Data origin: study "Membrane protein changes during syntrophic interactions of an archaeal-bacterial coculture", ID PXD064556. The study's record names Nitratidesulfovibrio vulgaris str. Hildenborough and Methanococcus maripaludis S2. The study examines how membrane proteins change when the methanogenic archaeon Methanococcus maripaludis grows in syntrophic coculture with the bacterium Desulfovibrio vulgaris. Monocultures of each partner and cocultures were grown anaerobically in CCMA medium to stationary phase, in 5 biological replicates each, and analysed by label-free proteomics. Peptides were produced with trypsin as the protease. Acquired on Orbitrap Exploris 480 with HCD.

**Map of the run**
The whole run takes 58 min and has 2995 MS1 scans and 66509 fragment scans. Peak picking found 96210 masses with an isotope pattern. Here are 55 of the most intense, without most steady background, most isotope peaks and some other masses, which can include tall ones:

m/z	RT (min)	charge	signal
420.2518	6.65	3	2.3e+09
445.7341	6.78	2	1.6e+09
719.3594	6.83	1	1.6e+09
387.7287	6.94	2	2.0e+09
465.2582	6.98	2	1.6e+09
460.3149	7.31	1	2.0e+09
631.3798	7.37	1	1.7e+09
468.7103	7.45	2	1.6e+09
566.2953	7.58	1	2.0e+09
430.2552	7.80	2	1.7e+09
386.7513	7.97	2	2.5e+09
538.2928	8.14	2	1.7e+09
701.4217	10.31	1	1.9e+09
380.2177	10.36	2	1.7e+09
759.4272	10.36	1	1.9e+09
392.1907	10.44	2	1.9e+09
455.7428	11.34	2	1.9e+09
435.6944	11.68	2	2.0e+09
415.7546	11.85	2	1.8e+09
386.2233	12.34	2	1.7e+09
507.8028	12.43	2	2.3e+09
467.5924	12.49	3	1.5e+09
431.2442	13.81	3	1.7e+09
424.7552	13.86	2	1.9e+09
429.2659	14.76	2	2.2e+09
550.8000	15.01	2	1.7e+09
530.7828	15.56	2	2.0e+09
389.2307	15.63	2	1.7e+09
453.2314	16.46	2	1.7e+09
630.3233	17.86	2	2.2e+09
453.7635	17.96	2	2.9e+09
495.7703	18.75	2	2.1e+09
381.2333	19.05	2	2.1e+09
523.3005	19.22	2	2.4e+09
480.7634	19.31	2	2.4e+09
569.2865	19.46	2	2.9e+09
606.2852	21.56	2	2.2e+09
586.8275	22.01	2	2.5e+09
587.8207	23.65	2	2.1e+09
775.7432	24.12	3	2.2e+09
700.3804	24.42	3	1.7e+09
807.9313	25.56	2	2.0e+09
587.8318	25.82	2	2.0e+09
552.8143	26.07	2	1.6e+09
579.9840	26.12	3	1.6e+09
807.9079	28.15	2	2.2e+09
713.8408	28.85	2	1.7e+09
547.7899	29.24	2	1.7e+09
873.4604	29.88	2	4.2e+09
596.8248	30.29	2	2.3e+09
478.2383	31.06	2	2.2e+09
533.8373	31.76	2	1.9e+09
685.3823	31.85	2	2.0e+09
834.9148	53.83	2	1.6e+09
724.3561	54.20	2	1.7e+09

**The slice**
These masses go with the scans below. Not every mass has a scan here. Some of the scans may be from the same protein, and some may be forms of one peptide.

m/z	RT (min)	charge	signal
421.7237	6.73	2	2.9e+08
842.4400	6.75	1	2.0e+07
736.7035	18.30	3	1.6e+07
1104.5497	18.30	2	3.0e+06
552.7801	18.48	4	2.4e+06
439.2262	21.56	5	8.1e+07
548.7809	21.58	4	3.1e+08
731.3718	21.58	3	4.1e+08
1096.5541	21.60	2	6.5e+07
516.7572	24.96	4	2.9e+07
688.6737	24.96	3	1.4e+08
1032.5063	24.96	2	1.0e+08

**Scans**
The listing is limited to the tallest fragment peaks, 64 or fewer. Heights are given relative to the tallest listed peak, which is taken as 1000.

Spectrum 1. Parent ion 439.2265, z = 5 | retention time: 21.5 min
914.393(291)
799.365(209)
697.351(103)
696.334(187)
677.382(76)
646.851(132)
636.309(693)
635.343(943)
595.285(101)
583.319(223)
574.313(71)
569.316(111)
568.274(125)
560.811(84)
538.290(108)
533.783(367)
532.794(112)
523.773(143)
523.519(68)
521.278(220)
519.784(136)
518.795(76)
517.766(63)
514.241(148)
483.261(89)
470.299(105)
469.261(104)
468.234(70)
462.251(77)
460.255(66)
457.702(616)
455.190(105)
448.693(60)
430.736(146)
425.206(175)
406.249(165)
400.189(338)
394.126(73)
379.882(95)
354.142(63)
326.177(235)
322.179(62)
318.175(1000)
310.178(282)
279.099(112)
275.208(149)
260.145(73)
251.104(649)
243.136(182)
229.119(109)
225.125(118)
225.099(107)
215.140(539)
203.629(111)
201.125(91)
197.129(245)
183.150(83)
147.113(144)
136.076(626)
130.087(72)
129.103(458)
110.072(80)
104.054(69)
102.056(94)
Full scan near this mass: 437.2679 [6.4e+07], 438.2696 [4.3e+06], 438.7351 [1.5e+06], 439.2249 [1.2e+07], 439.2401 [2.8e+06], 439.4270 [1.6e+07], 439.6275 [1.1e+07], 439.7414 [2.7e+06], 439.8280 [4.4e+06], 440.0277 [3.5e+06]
Fragment annotation: imm. E at 102.06; imm. M at 104.05; imm. H at 110.07; y1-H2O at 129.10; y1-NH3 at 130.09; imm. Y at 136.08; y1 at 147.11; internal EV-CO at 201.13; y3²⁺ at 203.63; internal EL-CO at 215.14; internal SH at 225.10; internal EL-H2O at 225.13; internal EV at 229.12; internal EL at 243.14; internal DY-CO at 251.10; internal MK at 260.15; y2 at 275.21; internal DY at 279.10; internal SHE at 354.14; internal DYD at 394.13; y6²⁺ at 400.19; y3 at 406.25; y7-H2O²⁺ at 448.69; b4 at 455.19; y7²⁺ at 457.70; b8-H2O²⁺ at 460.26; b8²⁺ at 469.26; internal KIEV at 470.30; y8²⁺ at 514.24; y4 at 521.28; b9²⁺ at 533.78; b5 at 568.27; b10-H2O²⁺ at 574.31; b10²⁺ at 583.32; y5 at 636.31; b6 at 696.33; y6 at 799.37; y7 at 914.39
Possible identities: {"TSHELQKIEVIDYDDMKK": "near certain"}

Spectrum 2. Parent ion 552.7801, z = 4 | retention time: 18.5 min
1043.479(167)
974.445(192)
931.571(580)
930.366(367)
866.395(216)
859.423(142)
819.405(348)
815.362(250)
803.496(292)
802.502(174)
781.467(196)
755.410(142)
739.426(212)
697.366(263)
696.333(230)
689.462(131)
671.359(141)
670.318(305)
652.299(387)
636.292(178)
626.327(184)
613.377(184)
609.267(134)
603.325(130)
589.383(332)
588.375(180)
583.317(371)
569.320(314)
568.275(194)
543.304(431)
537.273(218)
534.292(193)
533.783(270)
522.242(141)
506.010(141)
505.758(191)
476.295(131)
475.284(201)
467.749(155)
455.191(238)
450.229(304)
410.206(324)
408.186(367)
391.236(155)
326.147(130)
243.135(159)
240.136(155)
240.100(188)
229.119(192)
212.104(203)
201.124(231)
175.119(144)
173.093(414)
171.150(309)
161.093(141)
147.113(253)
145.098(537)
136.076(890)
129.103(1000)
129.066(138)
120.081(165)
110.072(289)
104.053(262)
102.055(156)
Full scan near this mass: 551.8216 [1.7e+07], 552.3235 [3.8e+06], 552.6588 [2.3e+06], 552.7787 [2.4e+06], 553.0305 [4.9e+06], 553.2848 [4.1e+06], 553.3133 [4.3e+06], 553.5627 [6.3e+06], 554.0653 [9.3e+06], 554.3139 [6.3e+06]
Relative to scan 1, this peptide measures about 16.00 Da heavier. The peaks in common include scan 1's b4, b5, b6, b9²⁺, b10²⁺ and y1. Moved by the same mass, divided by the ion's charge: that scan's y4 to 537.27, y5 to 652.30, y6 to 815.36, y6²⁺ to 408.19, y8²⁺ to 522.24.
Fragment annotation: imm. E at 102.06; imm. M at 104.05; imm. H at 110.07; y1-H2O at 129.10; imm. Y at 136.08; y1 at 147.11; a2 at 161.09; b3 at 326.15; y6²⁺ at 408.19; b4 at 455.19; y16⁴⁺ at 505.76; y16⁴⁺ iso1 at 506.01; y8²⁺ at 522.24; b9²⁺ at 533.78; y4 at 537.27; b5 at 568.28; b10²⁺ at 583.32; y10²⁺ at 636.29; y5 at 652.30; b6 at 696.33; b12²⁺ at 697.37; y6 at 815.36; y7-CH4SO at 866.40; y8 at 1043.48
Possible identities: {"TSHELQKIEVIDYDDM(ox)KK": "near certain"}

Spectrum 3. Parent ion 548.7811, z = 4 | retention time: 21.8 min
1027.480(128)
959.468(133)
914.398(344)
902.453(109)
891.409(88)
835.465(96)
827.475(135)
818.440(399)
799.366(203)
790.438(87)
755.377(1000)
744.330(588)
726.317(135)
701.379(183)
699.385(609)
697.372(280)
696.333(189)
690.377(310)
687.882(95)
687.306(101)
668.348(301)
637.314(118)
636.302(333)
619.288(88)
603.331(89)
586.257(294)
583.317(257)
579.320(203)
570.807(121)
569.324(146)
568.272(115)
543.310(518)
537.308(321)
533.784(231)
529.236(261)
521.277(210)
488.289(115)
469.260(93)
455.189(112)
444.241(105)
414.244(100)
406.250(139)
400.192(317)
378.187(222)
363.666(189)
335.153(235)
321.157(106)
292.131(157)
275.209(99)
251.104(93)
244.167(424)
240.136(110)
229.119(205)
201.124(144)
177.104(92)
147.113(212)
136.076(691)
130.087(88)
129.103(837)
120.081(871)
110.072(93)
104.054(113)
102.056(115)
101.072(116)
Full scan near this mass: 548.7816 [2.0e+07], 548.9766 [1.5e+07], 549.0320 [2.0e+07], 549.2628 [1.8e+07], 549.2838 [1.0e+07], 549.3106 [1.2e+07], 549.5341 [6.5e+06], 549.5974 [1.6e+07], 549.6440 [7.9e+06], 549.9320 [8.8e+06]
Same neutral mass as scan 1, at another charge and at about the same time. The peaks in common include scan 1's y1, y2, y3, y4, y5, y6, y6²⁺ and y7.
Fragment annotation: imm. Q at 101.07; imm. E at 102.06; imm. M at 104.05; imm. H at 110.07; y1-H2O at 129.10; y1-NH3 at 130.09; imm. Y at 136.08; y1 at 147.11; y2 at 275.21; y6²⁺ at 400.19; y3 at 406.25; b4 at 455.19; b8²⁺ at 469.26; y4 at 521.28; b9²⁺ at 533.78; b5 at 568.27; b10²⁺ at 583.32; y5 at 636.30; b6 at 696.33; b12²⁺ at 697.37; y6 at 799.37; y7 at 914.40; y8 at 1027.48
Possible identities: {"TSHELQKIEVIDYDDMKK": "near certain"}
Likely interfering peptide: RGDAEGTGFSMYQVK (3+), giving b5 at 529.24; y4 at 537.31; b6 at 586.26; y5 at 668.35; b7 at 687.31; b8 at 744.33; y6 at 755.38; y7 at 902.45; y8 at 959.47

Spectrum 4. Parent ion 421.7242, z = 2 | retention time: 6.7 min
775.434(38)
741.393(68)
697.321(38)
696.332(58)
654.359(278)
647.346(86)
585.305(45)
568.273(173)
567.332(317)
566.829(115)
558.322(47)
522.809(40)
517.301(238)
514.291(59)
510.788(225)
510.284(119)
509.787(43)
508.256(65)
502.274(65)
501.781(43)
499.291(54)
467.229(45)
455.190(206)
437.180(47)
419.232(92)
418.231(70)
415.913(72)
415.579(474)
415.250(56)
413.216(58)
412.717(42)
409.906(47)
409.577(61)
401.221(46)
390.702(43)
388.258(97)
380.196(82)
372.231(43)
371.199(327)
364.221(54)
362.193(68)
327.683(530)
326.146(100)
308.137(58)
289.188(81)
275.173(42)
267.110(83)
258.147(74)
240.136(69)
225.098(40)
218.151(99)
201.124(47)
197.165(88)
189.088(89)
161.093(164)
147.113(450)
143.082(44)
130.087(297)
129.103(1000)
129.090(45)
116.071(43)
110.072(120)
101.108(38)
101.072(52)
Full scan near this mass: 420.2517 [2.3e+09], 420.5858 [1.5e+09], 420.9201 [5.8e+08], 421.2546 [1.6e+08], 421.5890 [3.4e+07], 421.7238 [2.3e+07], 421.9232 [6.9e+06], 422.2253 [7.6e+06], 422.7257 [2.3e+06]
Relative to scan 3, the neutral mass is about 1349.66 Da lighter. Shared peaks include that scan's b4, b5, b6 and y1.
Fragment annotation: imm. Q at 101.07; imm. K at 101.11; imm. H at 110.07; y1-H2O at 129.10; y1-NH3 at 130.09; y1 at 147.11; a2 at 161.09; b2 at 189.09; internal SH at 225.10; y2-NH3 at 258.15; internal HE at 267.11; y2 at 275.17; b3-H2O at 308.14; b3 at 326.15; y5²⁺ at 327.68; y6-H2O²⁺ at 362.19; y6²⁺ at 371.20; internal HEL at 380.20; y3 at 388.26; precursor-H2O²⁺ at 412.72; b4-H2O at 437.18; b4 at 455.19; internal SHEL at 467.23; y4-H2O at 499.29; internal HELQ at 508.26; y4 at 517.30; b5 at 568.27; y5 at 654.36; b6 at 696.33; y6 at 741.39
Possible identities: {"TSHELQK": "near certain"}

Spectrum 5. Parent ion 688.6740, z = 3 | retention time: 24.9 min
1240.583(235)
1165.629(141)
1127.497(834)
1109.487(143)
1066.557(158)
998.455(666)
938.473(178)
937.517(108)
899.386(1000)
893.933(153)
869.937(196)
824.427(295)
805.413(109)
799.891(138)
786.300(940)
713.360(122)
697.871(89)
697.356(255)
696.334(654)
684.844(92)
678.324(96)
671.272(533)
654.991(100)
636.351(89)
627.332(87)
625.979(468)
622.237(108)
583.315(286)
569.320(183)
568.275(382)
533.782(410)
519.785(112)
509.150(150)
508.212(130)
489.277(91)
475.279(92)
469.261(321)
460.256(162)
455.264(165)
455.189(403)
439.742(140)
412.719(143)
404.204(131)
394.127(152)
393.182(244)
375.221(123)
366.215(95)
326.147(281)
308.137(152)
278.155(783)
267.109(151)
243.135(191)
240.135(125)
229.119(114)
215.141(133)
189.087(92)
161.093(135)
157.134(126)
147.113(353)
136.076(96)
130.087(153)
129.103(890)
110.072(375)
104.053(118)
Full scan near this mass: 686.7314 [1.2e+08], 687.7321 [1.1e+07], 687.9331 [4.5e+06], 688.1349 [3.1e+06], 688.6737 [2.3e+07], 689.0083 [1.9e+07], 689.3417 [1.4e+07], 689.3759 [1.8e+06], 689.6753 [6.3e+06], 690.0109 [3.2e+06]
Compared with scan 3, this peptide measures about 128.10 Da lighter. Recurring here: scan 3's b4, b5, b6, b8²⁺, b9²⁺, b10²⁺ and y1. Shifted by that mass: that scan's y3 to 278.16 (y2 here), y4 to 393.18 (y3 here), y5 to 508.21 (y4 here), y6 to 671.27 (y5 here), y7 to 786.30 (y6 here).
Fragment annotation: imm. M at 104.05; imm. H at 110.07; y1-H2O at 129.10; y1-NH3 at 130.09; imm. Y at 136.08; y1 at 147.11; a2 at 161.09; b2 at 189.09; internal EL-CO at 215.14; internal EV at 229.12; internal EL at 243.14; internal HE at 267.11; y2 at 278.16; b3-H2O at 308.14; b3 at 326.15; y3 at 393.18; internal DYD at 394.13; b7-NH3²⁺ at 404.20; b7²⁺ at 412.72; b4 at 455.19; b8-H2O²⁺ at 460.26; b8²⁺ at 469.26; y4 at 508.21; internal DYDD at 509.15; b9²⁺ at 533.78; b5 at 568.28; b10²⁺ at 583.32; y15³⁺ at 625.98; y16³⁺ at 654.99; y5 at 671.27; b6-H2O at 678.32; y11²⁺ at 684.84; b6 at 696.33; y6 at 786.30; y13²⁺ at 805.41; b7 at 824.43; y14²⁺ at 869.94; b15²⁺ at 893.93; y7 at 899.39; b8 at 937.52; y15²⁺ at 938.47; y8 at 998.46; b9 at 1066.56; y9-H2O at 1109.49; y9 at 1127.50; b10 at 1165.63; y10 at 1240.58
Possible identities: {"TSHELQKIEVIDYDDMK": "near certain"}

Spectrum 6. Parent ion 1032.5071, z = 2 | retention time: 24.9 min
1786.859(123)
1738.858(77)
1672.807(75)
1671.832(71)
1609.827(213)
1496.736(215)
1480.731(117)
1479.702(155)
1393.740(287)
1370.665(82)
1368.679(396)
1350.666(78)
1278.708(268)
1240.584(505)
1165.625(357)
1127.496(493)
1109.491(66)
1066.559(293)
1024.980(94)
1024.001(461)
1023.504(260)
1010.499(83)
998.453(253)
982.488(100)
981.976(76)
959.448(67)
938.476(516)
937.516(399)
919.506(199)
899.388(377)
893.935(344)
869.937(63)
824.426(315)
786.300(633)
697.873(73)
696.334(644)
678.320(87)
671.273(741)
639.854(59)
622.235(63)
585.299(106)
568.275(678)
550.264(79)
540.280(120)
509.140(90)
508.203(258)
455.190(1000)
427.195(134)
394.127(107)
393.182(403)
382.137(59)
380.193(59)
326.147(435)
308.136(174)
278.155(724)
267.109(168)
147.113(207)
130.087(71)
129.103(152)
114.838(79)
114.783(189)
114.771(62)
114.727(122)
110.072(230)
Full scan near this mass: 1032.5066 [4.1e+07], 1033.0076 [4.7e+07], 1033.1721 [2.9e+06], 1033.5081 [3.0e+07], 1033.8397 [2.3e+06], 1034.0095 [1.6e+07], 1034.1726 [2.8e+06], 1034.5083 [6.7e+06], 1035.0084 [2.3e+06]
Same neutral mass as scan 5, at another charge and at about the same time. Recurring here: scan 5's y5, y6, y7, y8, y9, y10, y14²⁺ and y15²⁺.
Fragment annotation: imm. H at 110.07; y1-H2O at 129.10; y1-NH3 at 130.09; y1 at 147.11; internal HE at 267.11; y2 at 278.16; b3-H2O at 308.14; b3 at 326.15; internal HEL at 380.19; y3 at 393.18; internal DYD at 394.13; a4 at 427.20; b4 at 455.19; y4 at 508.20; a5 at 540.28; b5-H2O at 550.26; b5 at 568.28; b11²⁺ at 639.85; y5 at 671.27; b6-H2O at 678.32; b6 at 696.33; y6 at 786.30; b7 at 824.43; y14²⁺ at 869.94; b15²⁺ at 893.94; y7 at 899.39; b8-H2O at 919.51; b8 at 937.52; y15²⁺ at 938.48; b16²⁺ at 959.45; y16²⁺ at 981.98; y8 at 998.45; precursor-H2O²⁺ at 1023.50; precursor-NH3²⁺ at 1024.00; b9 at 1066.56; y9-H2O at 1109.49; y9 at 1127.50; b10 at 1165.63; y10 at 1240.58; b11 at 1278.71; y11-H2O at 1350.67; y11 at 1368.68; b12 at 1393.74; y12-NH3 at 1479.70; y12 at 1496.74; y13 at 1609.83; b14 at 1671.83; y14 at 1738.86; b15 at 1786.86
Possible identities: {"TSHELQKIEVIDYDDMK": "near certain"}

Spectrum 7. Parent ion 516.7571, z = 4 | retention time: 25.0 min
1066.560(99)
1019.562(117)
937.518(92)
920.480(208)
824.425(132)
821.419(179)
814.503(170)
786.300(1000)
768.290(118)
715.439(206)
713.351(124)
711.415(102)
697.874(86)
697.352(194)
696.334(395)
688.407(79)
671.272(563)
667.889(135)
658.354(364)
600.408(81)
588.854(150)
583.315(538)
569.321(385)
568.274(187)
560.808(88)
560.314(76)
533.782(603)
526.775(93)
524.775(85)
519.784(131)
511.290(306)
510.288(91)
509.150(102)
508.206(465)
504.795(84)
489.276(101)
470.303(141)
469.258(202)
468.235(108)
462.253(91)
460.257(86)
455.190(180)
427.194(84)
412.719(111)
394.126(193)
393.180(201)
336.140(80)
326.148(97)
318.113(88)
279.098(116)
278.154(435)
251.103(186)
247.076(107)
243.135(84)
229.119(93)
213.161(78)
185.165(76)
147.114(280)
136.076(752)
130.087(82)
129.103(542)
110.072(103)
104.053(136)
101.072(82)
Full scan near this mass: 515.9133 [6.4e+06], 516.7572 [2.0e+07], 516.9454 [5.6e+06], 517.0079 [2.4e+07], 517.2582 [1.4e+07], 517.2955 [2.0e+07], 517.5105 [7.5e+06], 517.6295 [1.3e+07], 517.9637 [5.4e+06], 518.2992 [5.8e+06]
The same neutral mass as scan 6, at another charge and at about the same time. Shared peaks include that scan's b8, b9, y1, y2, y3, y4, y5 and y6.
Fragment annotation: imm. Q at 101.07; imm. M at 104.05; imm. H at 110.07; y1-H2O at 129.10; y1-NH3 at 130.09; imm. Y at 136.08; y1 at 147.11; internal VI-CO at 185.17; internal VI at 213.16; internal EV at 229.12; internal EL at 243.14; internal DM at 247.08; internal DY-CO at 251.10; y2 at 278.15; internal DY at 279.10; b3 at 326.15; y5²⁺ at 336.14; y3 at 393.18; internal DYD at 394.13; b7²⁺ at 412.72; a4 at 427.19; b4 at 455.19; b8-H2O²⁺ at 460.26; b8²⁺ at 469.26; internal KIEV at 470.30; y4 at 508.21; internal DYDD at 509.15; b9-H2O²⁺ at 524.78; b9²⁺ at 533.78; b5 at 568.27; b10²⁺ at 583.32; y5 at 671.27; b6 at 696.33; y6-H2O at 768.29; y6 at 786.30; b7 at 824.43; b8-NH3 at 920.48; b8 at 937.52; b9 at 1066.56
Possible identities: {"TSHELQKIEVIDYDDMK": "near certain"}

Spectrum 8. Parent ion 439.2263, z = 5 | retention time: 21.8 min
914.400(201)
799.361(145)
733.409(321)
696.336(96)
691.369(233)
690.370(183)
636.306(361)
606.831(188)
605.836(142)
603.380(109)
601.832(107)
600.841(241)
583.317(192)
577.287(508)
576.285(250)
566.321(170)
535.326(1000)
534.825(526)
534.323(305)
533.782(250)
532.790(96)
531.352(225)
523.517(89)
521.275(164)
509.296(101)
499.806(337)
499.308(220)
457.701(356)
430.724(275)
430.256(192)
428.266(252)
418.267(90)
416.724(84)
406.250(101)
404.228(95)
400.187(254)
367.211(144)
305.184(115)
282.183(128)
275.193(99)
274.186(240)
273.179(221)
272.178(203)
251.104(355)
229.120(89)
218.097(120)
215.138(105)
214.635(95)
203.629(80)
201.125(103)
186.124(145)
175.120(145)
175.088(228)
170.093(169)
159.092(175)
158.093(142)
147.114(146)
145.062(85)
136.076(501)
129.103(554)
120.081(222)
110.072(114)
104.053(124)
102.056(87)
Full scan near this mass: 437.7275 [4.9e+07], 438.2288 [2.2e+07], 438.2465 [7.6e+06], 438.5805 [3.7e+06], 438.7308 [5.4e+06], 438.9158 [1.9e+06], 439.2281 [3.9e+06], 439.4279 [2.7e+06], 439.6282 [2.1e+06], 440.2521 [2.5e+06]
Same neutral mass as scan 3, at another charge and at about the same time. The peaks in common include that scan's b10²⁺, y1, y3, y4, y5, y6, y6²⁺ and y7.
Fragment annotation: imm. E at 102.06; imm. M at 104.05; imm. H at 110.07; y1-H2O at 129.10; imm. Y at 136.08; y1 at 147.11; y3²⁺ at 203.63; y6²⁺ at 400.19; y3 at 406.25; y7²⁺ at 457.70; y4 at 521.28; b9²⁺ at 533.78; b10²⁺ at 583.32; y5 at 636.31; b6 at 696.34; y6 at 799.36; y7 at 914.40
Possible identities: {"TSHELQKIEVIDYDDMKK": "near certain"}

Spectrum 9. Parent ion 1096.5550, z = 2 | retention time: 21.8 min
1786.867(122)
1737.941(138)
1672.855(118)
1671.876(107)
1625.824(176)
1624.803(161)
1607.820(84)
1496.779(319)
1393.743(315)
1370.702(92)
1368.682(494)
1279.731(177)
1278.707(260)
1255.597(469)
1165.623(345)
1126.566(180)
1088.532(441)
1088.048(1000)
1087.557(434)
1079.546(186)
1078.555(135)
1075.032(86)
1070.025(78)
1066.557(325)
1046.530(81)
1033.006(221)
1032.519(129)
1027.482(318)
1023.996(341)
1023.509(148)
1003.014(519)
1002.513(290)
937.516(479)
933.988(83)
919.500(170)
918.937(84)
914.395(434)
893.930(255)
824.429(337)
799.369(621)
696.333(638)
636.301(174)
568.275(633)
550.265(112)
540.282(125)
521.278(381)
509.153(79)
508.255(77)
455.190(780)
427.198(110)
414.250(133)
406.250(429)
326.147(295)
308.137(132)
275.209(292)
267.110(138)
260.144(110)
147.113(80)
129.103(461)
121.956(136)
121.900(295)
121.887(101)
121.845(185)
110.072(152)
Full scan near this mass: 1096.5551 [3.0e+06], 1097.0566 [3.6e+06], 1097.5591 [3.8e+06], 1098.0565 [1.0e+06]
Same neutral mass as scan 3, in a different charge state and at about the same time. The peaks in common include scan 3's y1, y2, y3, y4, y5, y6, y7 and y8.
Fragment annotation: imm. H at 110.07; y1-H2O at 129.10; y1 at 147.11; internal MK at 260.14; internal HE at 267.11; y2 at 275.21; b3-H2O at 308.14; b3 at 326.15; y3 at 406.25; a4 at 427.20; b4 at 455.19; internal HELQ at 508.26; internal DYDD at 509.15; y4 at 521.28; a5 at 540.28; b5-H2O at 550.27; b5 at 568.28; y5 at 636.30; b6 at 696.33; y6 at 799.37; b7 at 824.43; b15²⁺ at 893.93; y7 at 914.40; b8-H2O at 919.50; y15²⁺ at 933.99; b8 at 937.52; y16²⁺ at 1002.51; y16²⁺ iso1 at 1003.01; b17²⁺ at 1023.51; y8 at 1027.48; b9 at 1066.56; precursor-H2O²⁺ at 1087.56; precursor-NH3²⁺ at 1088.05; b10 at 1165.62; y10 at 1255.60; b11 at 1278.71; y11 at 1368.68; b12 at 1393.74; y12 at 1496.78; y13-NH3 at 1607.82; b15 at 1786.87
Possible identities: {"TSHELQKIEVIDYDDMKK": "near certain"}

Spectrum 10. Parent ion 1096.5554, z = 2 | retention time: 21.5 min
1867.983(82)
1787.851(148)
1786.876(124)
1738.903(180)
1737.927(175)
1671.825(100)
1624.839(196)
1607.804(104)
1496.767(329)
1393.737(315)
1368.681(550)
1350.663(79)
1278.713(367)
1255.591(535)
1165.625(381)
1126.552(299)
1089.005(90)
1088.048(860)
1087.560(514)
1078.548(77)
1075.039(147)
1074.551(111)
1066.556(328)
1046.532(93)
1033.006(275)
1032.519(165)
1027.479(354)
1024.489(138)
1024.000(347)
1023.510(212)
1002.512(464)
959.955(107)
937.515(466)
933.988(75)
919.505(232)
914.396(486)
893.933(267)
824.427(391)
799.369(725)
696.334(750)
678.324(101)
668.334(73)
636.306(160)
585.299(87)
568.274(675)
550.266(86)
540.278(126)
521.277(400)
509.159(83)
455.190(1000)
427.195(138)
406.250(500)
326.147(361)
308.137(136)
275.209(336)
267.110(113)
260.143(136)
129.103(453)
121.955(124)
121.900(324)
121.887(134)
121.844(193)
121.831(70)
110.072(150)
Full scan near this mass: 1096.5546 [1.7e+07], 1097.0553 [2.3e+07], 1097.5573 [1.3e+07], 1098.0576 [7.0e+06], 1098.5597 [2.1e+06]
The same neutral mass as scan 1, at another charge and at about the same time. The peaks in common include scan 1's b5, b6, y2, y3, y4, y5, y6 and y7.
Fragment annotation: imm. H at 110.07; y1-H2O at 129.10; internal MK at 260.14; internal HE at 267.11; y2 at 275.21; b3-H2O at 308.14; b3 at 326.15; y3 at 406.25; a4 at 427.20; b4 at 455.19; y4 at 521.28; a5 at 540.28; b5-H2O at 550.27; b5 at 568.27; y5 at 636.31; b6-H2O at 678.32; b6 at 696.33; y6 at 799.37; b7 at 824.43; b15²⁺ at 893.93; y7 at 914.40; b8-H2O at 919.51; y15²⁺ at 933.99; b8 at 937.52; y16²⁺ at 1002.51; b17²⁺ at 1023.51; y8 at 1027.48; b9 at 1066.56; precursor-NH3²⁺ at 1088.05; y9 at 1126.55; b10 at 1165.63; y10 at 1255.59; b11 at 1278.71; y11-H2O at 1350.66; y11 at 1368.68; b12 at 1393.74; y12 at 1496.77; y13-NH3 at 1607.80; y13 at 1624.84; b14 at 1671.83; y14 at 1737.93
Possible identities: {"TSHELQKIEVIDYDDMKK": "near certain"}

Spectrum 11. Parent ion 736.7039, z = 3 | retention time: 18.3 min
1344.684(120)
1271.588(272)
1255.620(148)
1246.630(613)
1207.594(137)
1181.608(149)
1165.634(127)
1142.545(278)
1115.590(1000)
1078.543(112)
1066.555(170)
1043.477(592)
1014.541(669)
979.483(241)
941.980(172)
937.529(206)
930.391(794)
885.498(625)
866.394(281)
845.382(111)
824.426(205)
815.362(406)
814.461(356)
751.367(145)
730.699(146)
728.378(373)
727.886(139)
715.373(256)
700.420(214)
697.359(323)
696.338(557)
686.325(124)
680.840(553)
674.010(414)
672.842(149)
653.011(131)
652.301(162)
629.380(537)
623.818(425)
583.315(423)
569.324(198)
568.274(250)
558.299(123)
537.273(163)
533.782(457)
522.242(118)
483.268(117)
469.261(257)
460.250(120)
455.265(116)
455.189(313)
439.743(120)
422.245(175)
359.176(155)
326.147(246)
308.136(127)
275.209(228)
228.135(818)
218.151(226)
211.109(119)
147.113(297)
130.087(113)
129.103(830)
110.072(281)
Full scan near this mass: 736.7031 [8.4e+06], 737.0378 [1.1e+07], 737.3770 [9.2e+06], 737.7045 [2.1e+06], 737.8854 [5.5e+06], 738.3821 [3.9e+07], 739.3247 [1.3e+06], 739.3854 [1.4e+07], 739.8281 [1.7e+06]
The same neutral mass as scan 2, at another charge and at about the same time. Shared peaks include that scan's b9²⁺, b10²⁺, y1, y4, y5, y6, y8 and y8²⁺.
Fragment annotation: imm. H at 110.07; y1-H2O at 129.10; y1-NH3 at 130.09; y1 at 147.11; y2 at 275.21; b3-H2O at 308.14; b3 at 326.15; y3 at 422.25; b4 at 455.19; b8²⁺ at 469.26; y8²⁺ at 522.24; b9²⁺ at 533.78; y4 at 537.27; b5 at 568.27; b10²⁺ at 583.32; y5 at 652.30; y16³⁺ at 674.01; b6 at 696.34; precursor-CH4SO³⁺ at 715.37; precursor-H2O³⁺ at 730.70; y6-CH4SO at 751.37; y6 at 815.36; b7 at 824.43; y7-CH4SO at 866.39; y7 at 930.39; y15²⁺ at 941.98; y8-CH4SO at 979.48; y8 at 1043.48; b9 at 1066.56; y9-CH4SO at 1078.54; y9 at 1142.55; b10 at 1165.63; y10-CH4SO at 1207.59; y10 at 1271.59
Possible identities: {"TSHELQKIEVIDYDDM(ox)KK": "near certain"}

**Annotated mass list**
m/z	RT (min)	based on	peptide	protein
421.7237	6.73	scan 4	TSHELQK	poR
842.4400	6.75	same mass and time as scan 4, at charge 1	TSHELQK	poR
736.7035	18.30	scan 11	TSHELQKIEVIDYDDM(ox)KK	poR
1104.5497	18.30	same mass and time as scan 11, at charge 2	TSHELQKIEVIDYDDM(ox)KK	poR
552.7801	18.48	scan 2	TSHELQKIEVIDYDDM(ox)KK	poR
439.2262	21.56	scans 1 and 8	TSHELQKIEVIDYDDMKK	poR
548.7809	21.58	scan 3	TSHELQKIEVIDYDDMKK	poR
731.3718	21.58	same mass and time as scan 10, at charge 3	TSHELQKIEVIDYDDMKK	poR
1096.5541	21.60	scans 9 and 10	TSHELQKIEVIDYDDMKK	poR
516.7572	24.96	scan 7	TSHELQKIEVIDYDDMK	poR
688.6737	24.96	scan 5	TSHELQKIEVIDYDDMK	poR
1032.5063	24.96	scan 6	TSHELQKIEVIDYDDMK	poR

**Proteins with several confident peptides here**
- Scans 1, 2, 3, 4, 5, 6, 7, 8, 9, 10 and 11: 3 peptides of Pyruvate:ferredoxin oxidoreductase (poR, Q726T1, Nitratidesulfovibrio vulgaris). These scans cover residues 176-193 of its 1215 residues.